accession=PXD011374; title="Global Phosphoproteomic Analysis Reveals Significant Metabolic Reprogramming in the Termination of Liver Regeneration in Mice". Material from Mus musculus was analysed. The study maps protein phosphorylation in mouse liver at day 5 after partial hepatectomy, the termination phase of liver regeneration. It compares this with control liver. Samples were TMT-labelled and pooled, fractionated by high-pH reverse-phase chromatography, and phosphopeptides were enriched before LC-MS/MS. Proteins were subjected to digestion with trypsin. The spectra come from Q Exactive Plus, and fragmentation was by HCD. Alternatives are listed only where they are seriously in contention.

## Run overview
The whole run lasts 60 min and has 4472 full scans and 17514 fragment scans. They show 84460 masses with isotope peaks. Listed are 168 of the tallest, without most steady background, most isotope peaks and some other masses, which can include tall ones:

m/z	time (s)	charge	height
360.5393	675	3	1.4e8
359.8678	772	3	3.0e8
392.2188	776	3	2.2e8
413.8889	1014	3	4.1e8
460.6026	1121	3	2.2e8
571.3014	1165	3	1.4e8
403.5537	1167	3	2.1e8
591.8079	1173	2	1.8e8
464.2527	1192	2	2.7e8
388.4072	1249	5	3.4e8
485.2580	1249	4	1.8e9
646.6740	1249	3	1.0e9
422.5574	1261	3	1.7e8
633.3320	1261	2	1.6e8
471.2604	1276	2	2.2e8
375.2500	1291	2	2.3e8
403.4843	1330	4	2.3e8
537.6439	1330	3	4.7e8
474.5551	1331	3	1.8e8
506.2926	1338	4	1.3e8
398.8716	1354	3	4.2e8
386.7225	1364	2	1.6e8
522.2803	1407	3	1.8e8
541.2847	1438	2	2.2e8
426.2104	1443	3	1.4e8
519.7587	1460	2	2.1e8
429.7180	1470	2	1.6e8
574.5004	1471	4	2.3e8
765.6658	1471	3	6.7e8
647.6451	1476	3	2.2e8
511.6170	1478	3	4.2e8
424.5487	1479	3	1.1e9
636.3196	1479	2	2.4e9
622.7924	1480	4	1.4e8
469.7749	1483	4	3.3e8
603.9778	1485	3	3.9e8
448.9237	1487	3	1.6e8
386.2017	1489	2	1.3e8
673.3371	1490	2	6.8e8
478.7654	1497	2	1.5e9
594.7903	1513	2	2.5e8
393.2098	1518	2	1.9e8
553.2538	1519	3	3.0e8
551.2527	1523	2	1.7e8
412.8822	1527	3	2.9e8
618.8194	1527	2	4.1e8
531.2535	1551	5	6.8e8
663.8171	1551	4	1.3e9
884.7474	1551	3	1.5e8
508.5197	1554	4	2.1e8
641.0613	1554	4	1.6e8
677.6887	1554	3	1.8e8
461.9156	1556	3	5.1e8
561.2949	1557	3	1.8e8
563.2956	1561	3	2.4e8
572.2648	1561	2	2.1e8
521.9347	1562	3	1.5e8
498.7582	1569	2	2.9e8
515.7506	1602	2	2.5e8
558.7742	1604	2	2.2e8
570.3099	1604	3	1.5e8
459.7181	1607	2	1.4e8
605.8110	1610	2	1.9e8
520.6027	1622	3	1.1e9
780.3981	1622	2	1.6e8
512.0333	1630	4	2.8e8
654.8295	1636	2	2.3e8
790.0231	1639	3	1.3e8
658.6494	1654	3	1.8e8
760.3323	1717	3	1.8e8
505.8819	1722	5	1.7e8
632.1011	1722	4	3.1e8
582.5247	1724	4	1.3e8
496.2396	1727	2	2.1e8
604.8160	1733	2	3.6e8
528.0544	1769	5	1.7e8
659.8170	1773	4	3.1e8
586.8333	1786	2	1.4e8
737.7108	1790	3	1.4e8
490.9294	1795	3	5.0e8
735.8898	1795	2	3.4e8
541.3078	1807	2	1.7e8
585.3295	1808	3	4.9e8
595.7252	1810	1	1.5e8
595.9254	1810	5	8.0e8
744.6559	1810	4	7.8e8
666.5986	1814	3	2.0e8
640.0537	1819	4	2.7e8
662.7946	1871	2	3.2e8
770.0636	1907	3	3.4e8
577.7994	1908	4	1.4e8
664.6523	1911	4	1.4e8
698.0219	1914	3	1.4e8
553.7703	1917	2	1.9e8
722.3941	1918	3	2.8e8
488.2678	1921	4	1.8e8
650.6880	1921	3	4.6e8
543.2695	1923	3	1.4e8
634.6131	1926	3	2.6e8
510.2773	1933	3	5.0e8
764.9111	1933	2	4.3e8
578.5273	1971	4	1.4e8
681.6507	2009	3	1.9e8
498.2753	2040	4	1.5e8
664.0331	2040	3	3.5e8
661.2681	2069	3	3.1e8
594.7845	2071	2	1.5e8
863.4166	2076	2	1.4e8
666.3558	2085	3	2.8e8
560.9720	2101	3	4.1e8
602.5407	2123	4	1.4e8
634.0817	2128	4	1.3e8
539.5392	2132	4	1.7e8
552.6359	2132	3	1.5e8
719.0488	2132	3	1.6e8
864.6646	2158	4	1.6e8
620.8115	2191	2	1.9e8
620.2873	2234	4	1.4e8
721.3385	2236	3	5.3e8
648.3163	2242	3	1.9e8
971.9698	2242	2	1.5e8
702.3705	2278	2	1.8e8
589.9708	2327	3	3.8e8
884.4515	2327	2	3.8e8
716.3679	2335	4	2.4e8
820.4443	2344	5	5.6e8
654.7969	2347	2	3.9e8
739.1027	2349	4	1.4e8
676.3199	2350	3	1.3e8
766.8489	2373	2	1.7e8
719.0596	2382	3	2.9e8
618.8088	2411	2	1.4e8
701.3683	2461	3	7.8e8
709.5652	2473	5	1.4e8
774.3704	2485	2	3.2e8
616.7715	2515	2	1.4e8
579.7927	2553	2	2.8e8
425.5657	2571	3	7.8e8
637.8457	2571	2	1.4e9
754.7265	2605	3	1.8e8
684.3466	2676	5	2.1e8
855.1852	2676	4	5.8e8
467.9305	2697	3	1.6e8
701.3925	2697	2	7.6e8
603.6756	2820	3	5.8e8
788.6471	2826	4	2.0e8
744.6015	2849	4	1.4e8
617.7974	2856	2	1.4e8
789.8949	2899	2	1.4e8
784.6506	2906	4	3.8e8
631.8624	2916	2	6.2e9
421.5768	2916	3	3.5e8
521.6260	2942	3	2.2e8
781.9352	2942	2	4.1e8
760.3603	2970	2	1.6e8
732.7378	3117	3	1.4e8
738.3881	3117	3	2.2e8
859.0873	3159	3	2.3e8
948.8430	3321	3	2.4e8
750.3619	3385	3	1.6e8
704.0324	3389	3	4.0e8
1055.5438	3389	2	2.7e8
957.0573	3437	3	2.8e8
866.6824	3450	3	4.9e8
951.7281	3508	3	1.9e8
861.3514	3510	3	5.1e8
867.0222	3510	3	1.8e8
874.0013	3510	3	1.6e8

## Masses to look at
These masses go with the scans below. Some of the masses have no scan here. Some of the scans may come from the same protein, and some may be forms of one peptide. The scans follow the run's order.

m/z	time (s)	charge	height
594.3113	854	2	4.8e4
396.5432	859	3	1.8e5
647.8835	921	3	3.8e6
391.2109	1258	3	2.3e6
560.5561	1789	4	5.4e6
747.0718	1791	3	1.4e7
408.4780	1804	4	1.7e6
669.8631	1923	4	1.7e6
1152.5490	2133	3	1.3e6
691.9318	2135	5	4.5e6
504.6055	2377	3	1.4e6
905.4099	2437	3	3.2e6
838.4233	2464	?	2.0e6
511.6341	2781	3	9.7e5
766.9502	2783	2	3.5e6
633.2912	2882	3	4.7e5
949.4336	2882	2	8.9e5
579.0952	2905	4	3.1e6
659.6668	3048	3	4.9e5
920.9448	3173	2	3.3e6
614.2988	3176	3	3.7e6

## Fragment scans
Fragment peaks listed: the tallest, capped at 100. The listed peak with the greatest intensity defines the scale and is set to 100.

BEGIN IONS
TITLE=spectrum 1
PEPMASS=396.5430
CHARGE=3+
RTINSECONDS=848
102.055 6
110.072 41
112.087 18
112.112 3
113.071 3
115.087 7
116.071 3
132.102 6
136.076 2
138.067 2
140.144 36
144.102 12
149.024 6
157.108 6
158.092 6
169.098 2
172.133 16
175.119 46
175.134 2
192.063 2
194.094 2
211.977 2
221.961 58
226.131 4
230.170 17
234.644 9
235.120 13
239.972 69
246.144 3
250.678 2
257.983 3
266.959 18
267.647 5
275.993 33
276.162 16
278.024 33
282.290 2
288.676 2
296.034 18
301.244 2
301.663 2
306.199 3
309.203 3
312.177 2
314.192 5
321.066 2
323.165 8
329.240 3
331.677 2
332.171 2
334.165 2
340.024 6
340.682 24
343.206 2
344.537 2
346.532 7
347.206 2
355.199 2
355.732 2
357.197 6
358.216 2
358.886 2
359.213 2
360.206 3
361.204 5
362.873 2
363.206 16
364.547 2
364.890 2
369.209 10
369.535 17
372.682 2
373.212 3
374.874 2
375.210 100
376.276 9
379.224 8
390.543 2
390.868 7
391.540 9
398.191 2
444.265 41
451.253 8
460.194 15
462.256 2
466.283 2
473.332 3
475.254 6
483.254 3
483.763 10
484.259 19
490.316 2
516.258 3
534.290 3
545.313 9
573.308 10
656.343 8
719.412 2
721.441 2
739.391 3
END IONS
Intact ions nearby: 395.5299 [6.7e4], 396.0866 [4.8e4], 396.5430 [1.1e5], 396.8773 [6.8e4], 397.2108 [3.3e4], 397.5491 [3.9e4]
Proposed peptides:
1) [TMT6plex]-VDEM[Oxidation]HRR [95%]
What each peak is: 375.210: precursor-64^3 | 175.119: y1 | 110.072: H immonium | 444.265: b2 | 340.682: y5-64^2 | 112.087: R-17 immonium | 230.170: intact tag | 573.308: b3 | 234.644: y3^2 | 545.313: a3 | 656.343: b4-64 | 451.253: y3-17 | 390.868: precursor-17^3 | 102.055: E immonium | 158.092: y1-17 | 157.108: y1-18 | 314.192: y2-17 | 226.131: y3-17^2 | 329.240: b1 | 390.543: precursor-18^3 | 372.682: y5^2 | 301.244: a1

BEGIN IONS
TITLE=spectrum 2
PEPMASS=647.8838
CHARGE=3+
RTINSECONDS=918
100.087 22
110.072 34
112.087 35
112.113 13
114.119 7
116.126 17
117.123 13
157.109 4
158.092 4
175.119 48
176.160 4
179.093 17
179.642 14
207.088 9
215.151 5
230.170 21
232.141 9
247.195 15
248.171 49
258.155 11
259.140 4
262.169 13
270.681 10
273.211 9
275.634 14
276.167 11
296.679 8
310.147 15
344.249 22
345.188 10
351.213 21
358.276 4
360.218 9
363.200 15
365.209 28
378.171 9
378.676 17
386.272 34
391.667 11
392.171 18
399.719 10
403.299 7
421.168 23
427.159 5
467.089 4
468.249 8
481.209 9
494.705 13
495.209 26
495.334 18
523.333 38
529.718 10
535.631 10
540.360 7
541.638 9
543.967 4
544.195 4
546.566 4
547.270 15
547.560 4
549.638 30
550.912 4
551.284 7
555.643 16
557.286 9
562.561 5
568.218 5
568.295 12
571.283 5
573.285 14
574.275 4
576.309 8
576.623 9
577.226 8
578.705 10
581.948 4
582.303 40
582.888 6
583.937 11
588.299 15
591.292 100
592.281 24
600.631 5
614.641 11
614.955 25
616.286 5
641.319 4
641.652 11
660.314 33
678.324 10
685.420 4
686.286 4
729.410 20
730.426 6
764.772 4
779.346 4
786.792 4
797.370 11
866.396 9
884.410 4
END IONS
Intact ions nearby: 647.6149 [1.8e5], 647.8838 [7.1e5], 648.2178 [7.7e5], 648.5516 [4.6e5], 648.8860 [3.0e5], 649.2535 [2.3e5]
Proposed peptides: none found

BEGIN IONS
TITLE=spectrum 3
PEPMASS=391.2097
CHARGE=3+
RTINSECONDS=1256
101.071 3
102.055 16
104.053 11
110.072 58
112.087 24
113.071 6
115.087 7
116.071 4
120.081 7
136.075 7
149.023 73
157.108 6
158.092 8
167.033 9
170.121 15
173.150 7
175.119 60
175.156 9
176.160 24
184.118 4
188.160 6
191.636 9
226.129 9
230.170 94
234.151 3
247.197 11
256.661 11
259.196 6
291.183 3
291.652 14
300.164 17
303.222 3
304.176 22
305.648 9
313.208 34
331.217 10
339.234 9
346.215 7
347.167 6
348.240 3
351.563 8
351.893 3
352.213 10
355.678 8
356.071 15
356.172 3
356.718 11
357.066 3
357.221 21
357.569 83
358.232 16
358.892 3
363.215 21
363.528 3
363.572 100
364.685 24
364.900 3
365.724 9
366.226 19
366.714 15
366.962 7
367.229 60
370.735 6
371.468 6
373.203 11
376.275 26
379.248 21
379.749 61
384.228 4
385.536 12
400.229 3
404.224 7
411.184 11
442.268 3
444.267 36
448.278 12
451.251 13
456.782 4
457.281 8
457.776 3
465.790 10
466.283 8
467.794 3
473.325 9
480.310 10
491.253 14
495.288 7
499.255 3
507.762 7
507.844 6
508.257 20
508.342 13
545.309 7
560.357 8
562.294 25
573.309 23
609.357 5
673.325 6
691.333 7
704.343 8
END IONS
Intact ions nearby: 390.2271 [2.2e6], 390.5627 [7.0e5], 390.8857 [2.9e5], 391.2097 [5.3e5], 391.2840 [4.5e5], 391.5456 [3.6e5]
Relative to scan 1, the neutral mass is about 16.00 Da lighter. Recurring here: that scan's b2, b3 and y1. Moved by the same mass, divided by the ion's charge: that scan's y5^2 to 364.685.
Proposed peptides:
1) [TMT6plex]-VDEMHRR [90%]
What each peak is: 230.170: intact tag | 175.119: y1 | 110.072: H immonium | 444.267: b2 | 313.208: y2-18 | 364.685: y5^2 | 112.087: R-17 immonium | 573.309: b3 | 300.164: y4^2 | 102.055: E immonium | 291.652: y4-17^2 | 451.251: y3-17 | 385.536: precursor-17^3 | 104.053: M immonium | 331.217: y2 | 226.129: y3-17^2 | 158.092: y1-17 | 704.343: b4 | 355.678: y5-18^2 | 545.309: a3 | 157.108: y1-18 | 499.255: b6^2 | 356.172: y5-17^2

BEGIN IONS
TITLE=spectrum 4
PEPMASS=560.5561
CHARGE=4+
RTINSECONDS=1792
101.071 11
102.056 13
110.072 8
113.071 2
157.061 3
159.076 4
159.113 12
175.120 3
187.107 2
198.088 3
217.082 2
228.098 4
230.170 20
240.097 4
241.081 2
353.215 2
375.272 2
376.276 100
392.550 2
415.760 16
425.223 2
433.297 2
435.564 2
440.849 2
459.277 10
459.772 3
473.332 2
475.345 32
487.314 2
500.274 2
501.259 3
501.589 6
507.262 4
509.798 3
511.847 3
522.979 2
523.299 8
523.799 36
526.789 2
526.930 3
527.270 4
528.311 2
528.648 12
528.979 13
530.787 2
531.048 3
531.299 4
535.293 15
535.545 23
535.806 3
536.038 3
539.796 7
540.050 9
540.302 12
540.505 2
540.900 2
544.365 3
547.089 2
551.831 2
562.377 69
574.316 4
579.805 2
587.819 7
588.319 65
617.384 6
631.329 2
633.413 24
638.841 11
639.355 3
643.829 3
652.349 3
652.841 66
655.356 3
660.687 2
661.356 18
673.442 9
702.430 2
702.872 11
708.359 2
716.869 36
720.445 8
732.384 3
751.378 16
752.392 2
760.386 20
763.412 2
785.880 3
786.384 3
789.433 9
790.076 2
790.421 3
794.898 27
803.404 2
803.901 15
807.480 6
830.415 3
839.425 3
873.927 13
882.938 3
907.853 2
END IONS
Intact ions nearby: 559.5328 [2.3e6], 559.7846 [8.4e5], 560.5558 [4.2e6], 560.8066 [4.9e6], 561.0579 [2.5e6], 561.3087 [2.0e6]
Proposed peptides:
1) [TMT6plex]-NEK[TMT6plex]SEEEQSSASVK[TMT6plex] [99%]
What each peak is: 376.276: y1 | 562.377: y3 | 652.841: b7^2 | 588.319: b6^2 | 523.799: b5^2 | 716.869: b8^2 | 475.345: y2 | 794.898: b10-18^2 | 633.413: y4 | 230.170: intact tag | 760.386: b9^2 | 415.760: b3^2 | 751.378: b9-18^2 | 803.901: b10^2 | 873.927: b12-18^2 | 102.056: E immonium | 159.113: int SV-28 | 101.071: Q immonium | 459.277: b4^2 | 720.445: y5 | 807.480: y6 | 159.076: int SA | 830.415: b11-18^2 | 882.938: b12^2 | 839.425: b11^2 | 544.365: y3-18 | 702.430: y5-18 | 187.107: int SV | 579.805: b6-17^2 | 708.359: b8-17^2 | 217.082: int SE

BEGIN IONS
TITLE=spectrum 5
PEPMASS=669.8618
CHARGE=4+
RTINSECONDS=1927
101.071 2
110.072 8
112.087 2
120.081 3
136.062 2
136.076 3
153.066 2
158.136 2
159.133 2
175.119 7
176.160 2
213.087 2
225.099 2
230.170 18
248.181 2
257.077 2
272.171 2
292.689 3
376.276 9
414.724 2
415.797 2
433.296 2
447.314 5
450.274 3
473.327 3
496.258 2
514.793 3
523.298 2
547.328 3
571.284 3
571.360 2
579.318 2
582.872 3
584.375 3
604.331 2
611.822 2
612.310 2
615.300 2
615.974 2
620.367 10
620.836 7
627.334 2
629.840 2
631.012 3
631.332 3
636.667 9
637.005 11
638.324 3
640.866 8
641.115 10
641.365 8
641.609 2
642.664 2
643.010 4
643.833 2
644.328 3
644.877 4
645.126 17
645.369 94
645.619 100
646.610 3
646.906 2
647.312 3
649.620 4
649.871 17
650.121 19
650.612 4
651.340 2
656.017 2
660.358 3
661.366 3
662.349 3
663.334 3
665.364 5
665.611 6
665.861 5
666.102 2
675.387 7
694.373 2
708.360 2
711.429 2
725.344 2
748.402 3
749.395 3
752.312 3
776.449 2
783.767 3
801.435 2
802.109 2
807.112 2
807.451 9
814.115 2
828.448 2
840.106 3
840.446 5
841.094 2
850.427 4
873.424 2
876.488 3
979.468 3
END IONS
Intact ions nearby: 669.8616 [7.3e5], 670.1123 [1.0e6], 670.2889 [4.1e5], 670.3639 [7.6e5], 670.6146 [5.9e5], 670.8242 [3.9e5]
Proposed peptides:
1) [TMT6plex]-NEK[TMT6plex]S[Phospho]EEEQSSASVK[TMT6plex]K[TMT6plex] [90%]
What each peak is: 645.619: precursor-98^4+i | 645.369: precursor-98^4 | 230.170: intact tag | 376.276: y1 | 665.611: precursor-17^4 | 665.861: precursor-17^4+i | 665.364: precursor-18^4 | 450.274: b4-98^2 | 582.872: y7^2 | 514.793: b5-98^2 | 711.429: y9^2 | 579.318: b6-98^2 | 646.906: y8^2 | 101.071: Q immonium | 643.833: b7-98^2

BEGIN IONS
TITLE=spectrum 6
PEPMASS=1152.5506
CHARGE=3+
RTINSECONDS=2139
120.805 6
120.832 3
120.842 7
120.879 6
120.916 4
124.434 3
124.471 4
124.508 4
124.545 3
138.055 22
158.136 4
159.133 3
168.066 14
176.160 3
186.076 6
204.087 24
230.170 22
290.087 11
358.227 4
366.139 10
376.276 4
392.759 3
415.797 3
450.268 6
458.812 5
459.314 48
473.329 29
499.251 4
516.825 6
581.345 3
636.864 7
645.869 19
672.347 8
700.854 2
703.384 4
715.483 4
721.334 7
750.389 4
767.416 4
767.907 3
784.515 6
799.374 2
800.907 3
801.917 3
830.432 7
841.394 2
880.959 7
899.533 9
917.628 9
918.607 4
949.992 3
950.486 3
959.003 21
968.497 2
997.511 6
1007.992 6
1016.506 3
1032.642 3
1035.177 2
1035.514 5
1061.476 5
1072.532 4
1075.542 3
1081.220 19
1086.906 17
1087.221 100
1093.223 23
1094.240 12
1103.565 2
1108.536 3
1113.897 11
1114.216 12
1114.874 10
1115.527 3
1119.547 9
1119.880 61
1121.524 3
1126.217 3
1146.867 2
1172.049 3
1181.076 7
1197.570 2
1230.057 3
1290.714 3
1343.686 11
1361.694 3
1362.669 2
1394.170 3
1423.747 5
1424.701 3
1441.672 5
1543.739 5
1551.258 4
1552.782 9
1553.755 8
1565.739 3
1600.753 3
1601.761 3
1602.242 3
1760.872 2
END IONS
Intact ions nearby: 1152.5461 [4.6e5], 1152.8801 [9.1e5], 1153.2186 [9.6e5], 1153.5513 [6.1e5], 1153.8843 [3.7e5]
Proposed peptides:
1) [TMT6plex]-QK[TMT6plex]S[Phospho]DAEEDGVTGS[Phospho]QDEEDSK[TMT6plex]PK[TMT6plex] [98%]
What each peak is: 1119.880: precursor-98^3 | 459.314: y4^2 | 473.329: y2 | 230.170: intact tag | 959.003: y14-98^2 | 645.869: y7^2 | 1343.686: b8-98 | 917.628: y4 | 899.533: b4-98 | 672.347: b8-98^2 | 880.959: y12-98^2 | 721.334: b8^2 | 1181.076: y18-98^2 | 636.864: y7-18^2 | 830.432: y11-98^2 | 450.268: b4-98^2 | 784.515: b3-98 | 1007.992: y14^2 | 516.825: y5^2 | 997.511: b4 | 1441.672: b8 | 767.416: y9^2 | 750.389: b10-98^2 | 376.276: y1 | 499.251: b4^2 | 703.384: y8^2 | 358.227: b1 | 715.483: b2 | 1121.524: y16-17^2 | 415.797: y3^2 | 801.917: y10-98^2 | 581.345: y6^2 | 1290.714: y7 | 1230.057: y18^2 | 800.907: b11-98^2 | 392.759: b3-98^2 | 1016.506: y15-98^2 | 1032.642: y5 | 1146.867: precursor-17^3 | 1197.570: b6 | 799.374: b10^2 | 700.854: b9-98^2 | 841.394: b11-17^2 | 1760.872: y12-98

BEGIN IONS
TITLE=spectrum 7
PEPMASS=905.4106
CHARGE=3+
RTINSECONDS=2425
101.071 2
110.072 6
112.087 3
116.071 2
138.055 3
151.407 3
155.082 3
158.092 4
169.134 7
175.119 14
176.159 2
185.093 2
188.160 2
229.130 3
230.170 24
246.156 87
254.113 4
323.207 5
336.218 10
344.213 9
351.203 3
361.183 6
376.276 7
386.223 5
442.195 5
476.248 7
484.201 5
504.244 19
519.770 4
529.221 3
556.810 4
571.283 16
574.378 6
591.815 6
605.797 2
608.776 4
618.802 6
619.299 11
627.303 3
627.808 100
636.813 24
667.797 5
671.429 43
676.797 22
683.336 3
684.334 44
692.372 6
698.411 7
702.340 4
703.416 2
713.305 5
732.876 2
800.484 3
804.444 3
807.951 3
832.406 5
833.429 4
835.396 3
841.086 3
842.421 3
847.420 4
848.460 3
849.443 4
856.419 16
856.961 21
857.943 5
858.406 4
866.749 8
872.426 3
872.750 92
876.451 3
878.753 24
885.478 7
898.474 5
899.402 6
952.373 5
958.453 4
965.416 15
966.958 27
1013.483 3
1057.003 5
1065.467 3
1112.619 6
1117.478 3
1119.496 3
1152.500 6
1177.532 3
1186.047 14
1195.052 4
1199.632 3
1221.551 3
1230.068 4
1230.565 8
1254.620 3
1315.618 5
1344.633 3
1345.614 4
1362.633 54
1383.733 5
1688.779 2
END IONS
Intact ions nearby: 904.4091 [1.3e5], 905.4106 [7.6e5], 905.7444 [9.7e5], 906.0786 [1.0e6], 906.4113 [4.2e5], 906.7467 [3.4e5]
Proposed peptides:
1) [TMT6plex]-NC[Carbamidomethyl]PT[Phospho]PTRTDPISLSNC[Carbamidomethyl]TEDAR [90%]
2) [TMT6plex]-NC[Carbamidomethyl]PTPT[Phospho]RTDPISLSNC[Carbamidomethyl]TEDAR [5%]
These differ only in where the modification sits.
What each peak is for the leading candidate: 627.808: b9-98^2 | 872.750: precursor-98^3 | 246.156: y2 | 1362.633: y12 | 684.334: b4-98 | 966.958: y17^2 | 230.170: intact tag | 676.797: b9^2 | 504.244: b2 | 571.283: int PTRTD | 175.119: y1 | 1186.047: b19-98^2 | 344.213: b1 | 476.248: a2 | 361.183: y3 | 1152.500: y10 | 899.402: precursor-18^3 | 1057.003: y19-98^2 | 952.373: y8 | 667.797: b9-18^2 | 958.453: y17-17^2 | 1345.614: y12-17 | 519.770: b7-98^2 | 158.092: y1-17 | 1065.467: y9 | 1254.620: b9-98 | 1119.496: b7-17 | 229.130: y2-17 | 1344.633: y12-18 | 112.087: R-17 immonium | 876.451: b14-98^2 | 1013.483: b16-98^2 | 1177.532: b18^2 | 732.876: b11-98^2

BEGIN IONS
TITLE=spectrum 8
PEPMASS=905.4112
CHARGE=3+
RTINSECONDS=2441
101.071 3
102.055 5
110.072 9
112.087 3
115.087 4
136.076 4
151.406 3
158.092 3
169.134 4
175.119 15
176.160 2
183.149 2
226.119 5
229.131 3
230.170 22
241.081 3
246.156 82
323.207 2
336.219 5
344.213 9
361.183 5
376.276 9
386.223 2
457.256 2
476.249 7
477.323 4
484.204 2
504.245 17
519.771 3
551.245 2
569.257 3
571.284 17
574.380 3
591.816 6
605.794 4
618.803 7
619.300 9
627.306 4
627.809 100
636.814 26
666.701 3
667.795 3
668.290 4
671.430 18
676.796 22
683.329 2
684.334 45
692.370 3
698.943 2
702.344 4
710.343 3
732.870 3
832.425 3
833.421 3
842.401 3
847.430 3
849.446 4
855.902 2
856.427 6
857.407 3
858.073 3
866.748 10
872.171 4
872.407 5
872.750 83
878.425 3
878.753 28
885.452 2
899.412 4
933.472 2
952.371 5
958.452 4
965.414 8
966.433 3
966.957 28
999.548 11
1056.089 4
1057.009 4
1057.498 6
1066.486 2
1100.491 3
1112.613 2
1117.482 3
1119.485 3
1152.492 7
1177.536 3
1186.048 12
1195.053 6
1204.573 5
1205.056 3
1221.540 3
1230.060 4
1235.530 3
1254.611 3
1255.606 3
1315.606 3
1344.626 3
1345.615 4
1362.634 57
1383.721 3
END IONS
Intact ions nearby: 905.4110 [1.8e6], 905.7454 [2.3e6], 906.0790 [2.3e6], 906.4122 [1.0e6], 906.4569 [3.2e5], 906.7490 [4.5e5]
Same precursor as scan 7 and at about the same time. The peaks in common include that scan's b9^2, y1, y2, y3, y8, y10, y12 and y17^2.
Proposed peptides:
1) [TMT6plex]-NC[Carbamidomethyl]PT[Phospho]PTRTDPISLSNC[Carbamidomethyl]TEDAR [85%]
2) [TMT6plex]-NC[Carbamidomethyl]PTPT[Phospho]RTDPISLSNC[Carbamidomethyl]TEDAR [10%]
These differ only in where the modification sits.
What each peak is for the leading candidate: 627.809: b9-98^2 | 872.750: precursor-98^3 | 246.156: y2 | 1362.634: y12 | 684.334: b4-98 | 966.957: y17^2 | 676.796: b9^2 | 230.170: intact tag | 504.245: b2 | 571.284: int PTRTD | 175.119: y1 | 1186.048: b19-98^2 | 344.213: b1 | 476.249: a2 | 1152.492: y10 | 361.183: y3 | 952.371: y8 | 102.055: E immonium | 899.412: precursor-18^3 | 1057.009: y19-98^2 | 958.452: y17-17^2 | 668.290: b9-17^2 | 1345.615: y12-17 | 1255.606: b9-98+i | 519.771: b7-98^2 | 1344.626: y12-18 | 667.795: b9-18^2 | 158.092: y1-17 | 112.087: R-17 immonium | 229.131: y2-17 | 1254.611: b9-98 | 1119.485: b7-17 | 732.870: b11-98^2 | 933.472: b15-98^2

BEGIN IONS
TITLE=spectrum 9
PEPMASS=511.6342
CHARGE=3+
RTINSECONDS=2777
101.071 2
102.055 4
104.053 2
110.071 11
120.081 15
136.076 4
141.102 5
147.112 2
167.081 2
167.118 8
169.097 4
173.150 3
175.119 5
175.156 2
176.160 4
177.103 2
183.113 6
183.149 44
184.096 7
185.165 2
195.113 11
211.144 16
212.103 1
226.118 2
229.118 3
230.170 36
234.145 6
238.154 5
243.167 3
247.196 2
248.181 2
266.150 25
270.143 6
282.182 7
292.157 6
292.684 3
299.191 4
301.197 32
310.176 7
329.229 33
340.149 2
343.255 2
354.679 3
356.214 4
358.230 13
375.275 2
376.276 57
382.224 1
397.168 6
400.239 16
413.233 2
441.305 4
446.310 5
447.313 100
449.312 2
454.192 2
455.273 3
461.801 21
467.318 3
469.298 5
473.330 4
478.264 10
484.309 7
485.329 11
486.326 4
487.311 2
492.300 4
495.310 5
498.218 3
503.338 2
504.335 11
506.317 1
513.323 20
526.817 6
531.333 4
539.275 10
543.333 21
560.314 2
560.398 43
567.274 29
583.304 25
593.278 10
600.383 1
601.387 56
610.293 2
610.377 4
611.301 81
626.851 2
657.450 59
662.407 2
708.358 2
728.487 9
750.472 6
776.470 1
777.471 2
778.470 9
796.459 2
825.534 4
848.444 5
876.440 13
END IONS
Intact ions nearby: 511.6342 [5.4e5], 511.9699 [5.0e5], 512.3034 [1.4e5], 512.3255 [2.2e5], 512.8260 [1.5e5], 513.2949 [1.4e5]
Proposed peptides:
1) [TMT6plex]-S[Phospho]TIPPAPLAK[TMT6plex] [95%]
2) [TMT6plex]-ST[Phospho]IPPAPLAK[TMT6plex] [5%]
These differ only in where the modification sits.
What each peak is for the leading candidate: 447.313: y2 | 611.301: b3 | 657.450: y4 | 376.276: y1 | 183.149: int IP-28 | 560.398: y3 | 230.170: intact tag | 329.229: y4^2 | 583.304: a3 | 266.150: int PPA | 461.801: y7^2 | 513.323: b3-98 | 400.239: b2-98 | 211.144: int IP | 876.440: b6 | 195.113: int PP | 778.470: b6-98 | 728.487: y5 | 167.118: int PP-28 | 282.182: int APL | 397.168: b1 | 141.102: int PA-28 | 848.444: a6 | 825.534: y6 | 610.377: b4-98 | 169.097: int PA | 498.218: b2 | 708.358: b4

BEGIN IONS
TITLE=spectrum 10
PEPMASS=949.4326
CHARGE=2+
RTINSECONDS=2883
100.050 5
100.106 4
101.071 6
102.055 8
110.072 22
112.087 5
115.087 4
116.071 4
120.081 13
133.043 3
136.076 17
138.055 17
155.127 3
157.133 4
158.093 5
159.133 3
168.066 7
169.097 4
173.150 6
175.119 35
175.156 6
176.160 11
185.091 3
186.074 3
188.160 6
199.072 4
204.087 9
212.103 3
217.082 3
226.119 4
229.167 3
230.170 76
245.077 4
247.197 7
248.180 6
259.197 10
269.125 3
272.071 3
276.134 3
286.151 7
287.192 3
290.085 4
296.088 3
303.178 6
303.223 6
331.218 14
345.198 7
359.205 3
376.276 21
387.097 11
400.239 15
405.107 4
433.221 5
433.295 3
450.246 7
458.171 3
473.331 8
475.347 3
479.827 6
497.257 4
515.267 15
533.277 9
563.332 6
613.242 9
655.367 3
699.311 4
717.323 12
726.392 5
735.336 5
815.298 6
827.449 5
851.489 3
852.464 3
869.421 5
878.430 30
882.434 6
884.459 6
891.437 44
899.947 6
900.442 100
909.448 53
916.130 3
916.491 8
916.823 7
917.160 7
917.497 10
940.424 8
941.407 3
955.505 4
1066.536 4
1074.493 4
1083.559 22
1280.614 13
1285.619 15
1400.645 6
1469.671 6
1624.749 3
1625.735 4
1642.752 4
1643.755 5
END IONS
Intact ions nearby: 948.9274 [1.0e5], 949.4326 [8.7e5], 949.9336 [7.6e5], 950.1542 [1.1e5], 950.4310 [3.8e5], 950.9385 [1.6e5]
Proposed peptides:
1) [TMT6plex]-TS[Phospho]DSDQQTYLFQR [99%]
What each peak is: 900.442: precursor-98^2 | 230.170: intact tag | 175.119: y1 | 1083.559: y8 | 136.076: Y immonium | 1285.619: y10 | 400.239: b2-98 | 515.267: b3-98 | 331.218: b1 | 120.081: F immonium | 717.323: b5-98 | 533.277: y8-18^2 | 613.242: b3 | 940.424: precursor-18^2 | 450.246: y3 | 286.151: y2-17 | 563.332: y4 | 1400.645: y11 | 815.298: b5 | 303.178: y2 | 303.223: a1 | 101.071: Q immonium | 1469.671: y12-98 | 735.336: y12-98^2 | 433.221: y3-17 | 158.093: y1-17 | 827.449: y6 | 726.392: y5 | 112.087: R-17 immonium | 1066.536: y8-17 | 955.505: y7 | 1074.493: b8-98

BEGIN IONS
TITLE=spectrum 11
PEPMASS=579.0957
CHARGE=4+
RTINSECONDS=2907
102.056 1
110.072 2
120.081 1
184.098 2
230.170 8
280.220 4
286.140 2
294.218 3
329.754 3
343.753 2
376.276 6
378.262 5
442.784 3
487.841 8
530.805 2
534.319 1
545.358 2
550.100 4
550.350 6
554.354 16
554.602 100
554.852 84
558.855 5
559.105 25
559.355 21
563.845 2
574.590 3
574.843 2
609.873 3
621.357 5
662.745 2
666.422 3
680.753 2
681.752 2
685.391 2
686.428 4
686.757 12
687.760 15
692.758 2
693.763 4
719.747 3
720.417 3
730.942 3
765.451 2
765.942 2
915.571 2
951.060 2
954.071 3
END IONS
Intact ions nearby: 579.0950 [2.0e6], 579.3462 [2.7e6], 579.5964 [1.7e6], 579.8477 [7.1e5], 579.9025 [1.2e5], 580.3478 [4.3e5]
Proposed peptides:
1) [TMT6plex]-K[TMT6plex]VS[Phospho]EIEDQLK[TMT6plex]K[TMT6plex] [99%]
What each peak is: 554.602: precursor-98^4 | 554.852: precursor-98^4+i | 487.841: y4^2 | 230.170: intact tag | 376.276: y1 | 378.262: b3-98^2 | 621.357: b7-98^2 | 294.218: b1^2 | 442.784: b4-98^2 | 609.873: y6^2 | 666.422: y7^2 | 574.590: precursor-18^4 | 730.942: y8^2 | 765.451: y9-98^2 | 545.358: y5^2 | 685.391: b8-98^2 | 343.753: b2^2 | 574.843: precursor-17^4 | 563.845: b6-98^2 | 102.056: E immonium

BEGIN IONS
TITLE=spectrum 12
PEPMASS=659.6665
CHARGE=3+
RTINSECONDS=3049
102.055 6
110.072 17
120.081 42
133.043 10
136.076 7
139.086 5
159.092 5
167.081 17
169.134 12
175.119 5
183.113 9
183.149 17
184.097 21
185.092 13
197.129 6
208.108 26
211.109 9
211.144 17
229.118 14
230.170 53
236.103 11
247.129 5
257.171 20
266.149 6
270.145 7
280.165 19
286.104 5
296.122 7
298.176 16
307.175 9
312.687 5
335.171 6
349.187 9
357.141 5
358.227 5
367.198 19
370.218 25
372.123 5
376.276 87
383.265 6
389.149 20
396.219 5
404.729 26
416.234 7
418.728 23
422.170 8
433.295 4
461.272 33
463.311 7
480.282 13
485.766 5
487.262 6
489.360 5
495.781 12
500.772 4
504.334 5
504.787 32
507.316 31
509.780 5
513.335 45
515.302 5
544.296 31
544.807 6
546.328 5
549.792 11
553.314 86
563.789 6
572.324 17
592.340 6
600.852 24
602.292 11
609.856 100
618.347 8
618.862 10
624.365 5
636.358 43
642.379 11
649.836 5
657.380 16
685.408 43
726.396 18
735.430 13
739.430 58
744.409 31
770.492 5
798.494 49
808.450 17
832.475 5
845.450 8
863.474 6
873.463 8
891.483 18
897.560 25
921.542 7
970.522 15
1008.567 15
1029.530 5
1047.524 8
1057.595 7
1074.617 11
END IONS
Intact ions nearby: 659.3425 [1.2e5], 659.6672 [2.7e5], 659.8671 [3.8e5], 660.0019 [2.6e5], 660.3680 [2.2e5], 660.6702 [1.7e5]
Proposed peptides:
1) [TMT6plex]-QADLSFSS[Phospho]PVEMK[TMT6plex] [80%]
2) [TMT6plex]-QADLSFS[Phospho]SPVEMK[TMT6plex] [20%]
These differ only in where the modification sits.
What each peak is for the leading candidate: 376.276: y1 | 230.170: intact tag | 636.358: y3 | 120.081: F immonium | 744.409: b5 | 544.296: b3 | 507.316: y2 | 891.483: b6 | 726.396: b5-18 | 657.380: b4 | 735.430: y4 | 618.347: y3-18 | 873.463: b6-18 | 1047.524: b8-98 | 102.055: E immonium | 832.475: y5 | 358.227: b1

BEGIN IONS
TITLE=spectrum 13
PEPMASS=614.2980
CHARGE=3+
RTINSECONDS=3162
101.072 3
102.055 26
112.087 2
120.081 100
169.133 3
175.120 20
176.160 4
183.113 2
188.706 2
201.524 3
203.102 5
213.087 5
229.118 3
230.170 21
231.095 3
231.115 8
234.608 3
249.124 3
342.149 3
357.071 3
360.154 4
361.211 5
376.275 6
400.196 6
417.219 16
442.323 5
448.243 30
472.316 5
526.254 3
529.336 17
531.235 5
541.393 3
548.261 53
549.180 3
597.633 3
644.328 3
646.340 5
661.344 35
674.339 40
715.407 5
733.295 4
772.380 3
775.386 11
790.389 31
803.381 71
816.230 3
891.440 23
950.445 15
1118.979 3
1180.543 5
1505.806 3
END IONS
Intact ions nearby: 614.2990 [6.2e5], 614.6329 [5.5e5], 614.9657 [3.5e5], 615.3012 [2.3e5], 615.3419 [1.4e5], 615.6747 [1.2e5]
Proposed peptides:
1) [TMT6plex]-MSPEEFTEIMNQR [99%]
What each peak is: 120.081: F immonium | 803.381: b5 | 548.261: y4 | 674.339: b4 | 661.344: y5 | 790.389: y6 | 448.243: b2 | 102.055: E immonium | 891.440: y7 | 230.170: intact tag | 175.120: y1 | 417.219: y3 | 950.445: b6 | 775.386: a5 | 231.115: int FT-18 | 400.196: y3-17 | 1180.543: b8 | 361.211: b1 | 646.340: a4 | 531.235: y4-17 | 249.124: int FT | 772.380: y6-18 | 101.072: Q immonium | 112.087: R-17 immonium

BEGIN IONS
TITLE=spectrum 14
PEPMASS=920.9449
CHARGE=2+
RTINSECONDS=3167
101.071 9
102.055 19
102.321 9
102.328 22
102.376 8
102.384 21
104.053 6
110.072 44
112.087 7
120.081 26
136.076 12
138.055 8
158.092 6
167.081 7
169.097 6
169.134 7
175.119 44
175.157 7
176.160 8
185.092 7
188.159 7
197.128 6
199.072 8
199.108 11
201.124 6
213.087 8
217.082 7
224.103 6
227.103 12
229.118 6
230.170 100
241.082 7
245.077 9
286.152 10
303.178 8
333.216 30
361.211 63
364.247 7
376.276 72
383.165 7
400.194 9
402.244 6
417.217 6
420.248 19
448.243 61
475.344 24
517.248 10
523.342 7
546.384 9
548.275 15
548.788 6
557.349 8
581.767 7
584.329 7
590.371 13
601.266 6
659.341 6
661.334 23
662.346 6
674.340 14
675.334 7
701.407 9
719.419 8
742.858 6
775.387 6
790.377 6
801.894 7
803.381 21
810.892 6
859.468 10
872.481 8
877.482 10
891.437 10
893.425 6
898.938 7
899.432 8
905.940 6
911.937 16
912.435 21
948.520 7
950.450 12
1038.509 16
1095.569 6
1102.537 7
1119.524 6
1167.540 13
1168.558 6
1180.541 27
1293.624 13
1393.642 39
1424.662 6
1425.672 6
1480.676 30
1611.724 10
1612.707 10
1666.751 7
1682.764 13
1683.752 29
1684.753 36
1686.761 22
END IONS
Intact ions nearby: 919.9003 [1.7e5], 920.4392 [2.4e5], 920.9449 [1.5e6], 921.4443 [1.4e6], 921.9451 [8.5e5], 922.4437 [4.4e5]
Same neutral mass as scan 13, in a different charge state and at about the same time. Shared peaks include that scan's b2, b4, b5, b6, b8, y1, y3 and y7.
Proposed peptides:
1) [TMT6plex]-MSPEEFTEIMNQR [99%]
What each peak is: 230.170: intact tag | 361.211: b1 | 448.243: b2 | 175.119: y1 | 1393.642: y11 | 333.216: a1 | 1480.676: y12 | 1180.541: b8 | 120.081: F immonium | 912.435: precursor-17^2 | 803.381: b5 | 102.055: E immonium | 420.248: a2 | 911.937: precursor-18^2 | 1038.509: y8 | 674.340: b4 | 1293.624: b9 | 1167.540: y9 | 950.450: b6 | 891.437: y7 | 286.152: y2-17 | 400.194: y3-17 | 101.071: Q immonium | 303.178: y2 | 112.087: R-17 immonium | 1425.672: b10+i | 1424.662: b10 | 104.053: M immonium | 417.217: y3 | 158.092: y1-17 | 775.387: a5

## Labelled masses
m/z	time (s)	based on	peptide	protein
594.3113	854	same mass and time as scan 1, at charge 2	[TMT6plex]-VDEM[Oxidation]HRR	Hmgcs2
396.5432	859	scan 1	[TMT6plex]-VDEM[Oxidation]HRR	Hmgcs2
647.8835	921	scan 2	unknown	-
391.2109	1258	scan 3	[TMT6plex]-VDEMHRR	Hmgcs2
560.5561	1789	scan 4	[TMT6plex]-NEK[TMT6plex]SEEEQSSASVK[TMT6plex]	Hnrnpc
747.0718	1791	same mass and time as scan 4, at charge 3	[TMT6plex]-NEK[TMT6plex]SEEEQSSASVK[TMT6plex]	Hnrnpc
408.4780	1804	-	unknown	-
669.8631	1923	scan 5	[TMT6plex]-NEK[TMT6plex]S[Phospho]EEEQSSASVK[TMT6plex]K[TMT6plex]	Hnrnpc
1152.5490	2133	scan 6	[TMT6plex]-QK[TMT6plex]S[Phospho]DAEEDGVTGS[Phospho]QDEEDSK[TMT6plex]PK[TMT6plex]	Canx
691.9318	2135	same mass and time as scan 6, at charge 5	[TMT6plex]-QK[TMT6plex]S[Phospho]DAEEDGVTGS[Phospho]QDEEDSK[TMT6plex]PK[TMT6plex]	Canx
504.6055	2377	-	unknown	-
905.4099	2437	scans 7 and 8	[TMT6plex]-NC[Carbamidomethyl]PT[Phospho]PTRTDPISLSNC[Carbamidomethyl]TEDAR (site uncertain)	Optn
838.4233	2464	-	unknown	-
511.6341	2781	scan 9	[TMT6plex]-S[Phospho]TIPPAPLAK[TMT6plex] (site uncertain)	Hmgcs2
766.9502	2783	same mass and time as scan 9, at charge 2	[TMT6plex]-S[Phospho]TIPPAPLAK[TMT6plex] (site uncertain)	Hmgcs2
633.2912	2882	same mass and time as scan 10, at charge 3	[TMT6plex]-TS[Phospho]DSDQQTYLFQR	Optn
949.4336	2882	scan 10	[TMT6plex]-TS[Phospho]DSDQQTYLFQR	Optn
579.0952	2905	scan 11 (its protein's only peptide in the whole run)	[TMT6plex]-K[TMT6plex]VS[Phospho]EIEDQLK[TMT6plex]K[TMT6plex]	Golgb1 (rests on one peptide)
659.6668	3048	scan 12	[TMT6plex]-QADLSFSS[Phospho]PVEMK[TMT6plex] (site uncertain)	Hnrnpc
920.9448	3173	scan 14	[TMT6plex]-MSPEEFTEIMNQR	Hmgcs2
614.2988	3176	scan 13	[TMT6plex]-MSPEEFTEIMNQR	Hmgcs2

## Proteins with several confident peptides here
- Scans 1, 3, 9, 13 and 14: 3 peptides of Hydroxymethylglutaryl-CoA synthase, mitochondrial (Hmgcs2, P54869). These scans cover residues 37-46, 455-467 and 495-501 of its 508 residues.
- Scans 4, 5 and 12: 3 peptides of Heterogeneous nuclear ribonucleoproteins C1/C2 (Hnrnpc, Q9Z204). These scans cover residues 225-252 of its 313 residues.
- Scans 7, 8 and 10: 2 peptides of Optineurin (Optn, Q8K3K8). These scans cover residues 207-227 and 529-541 of its 584 residues.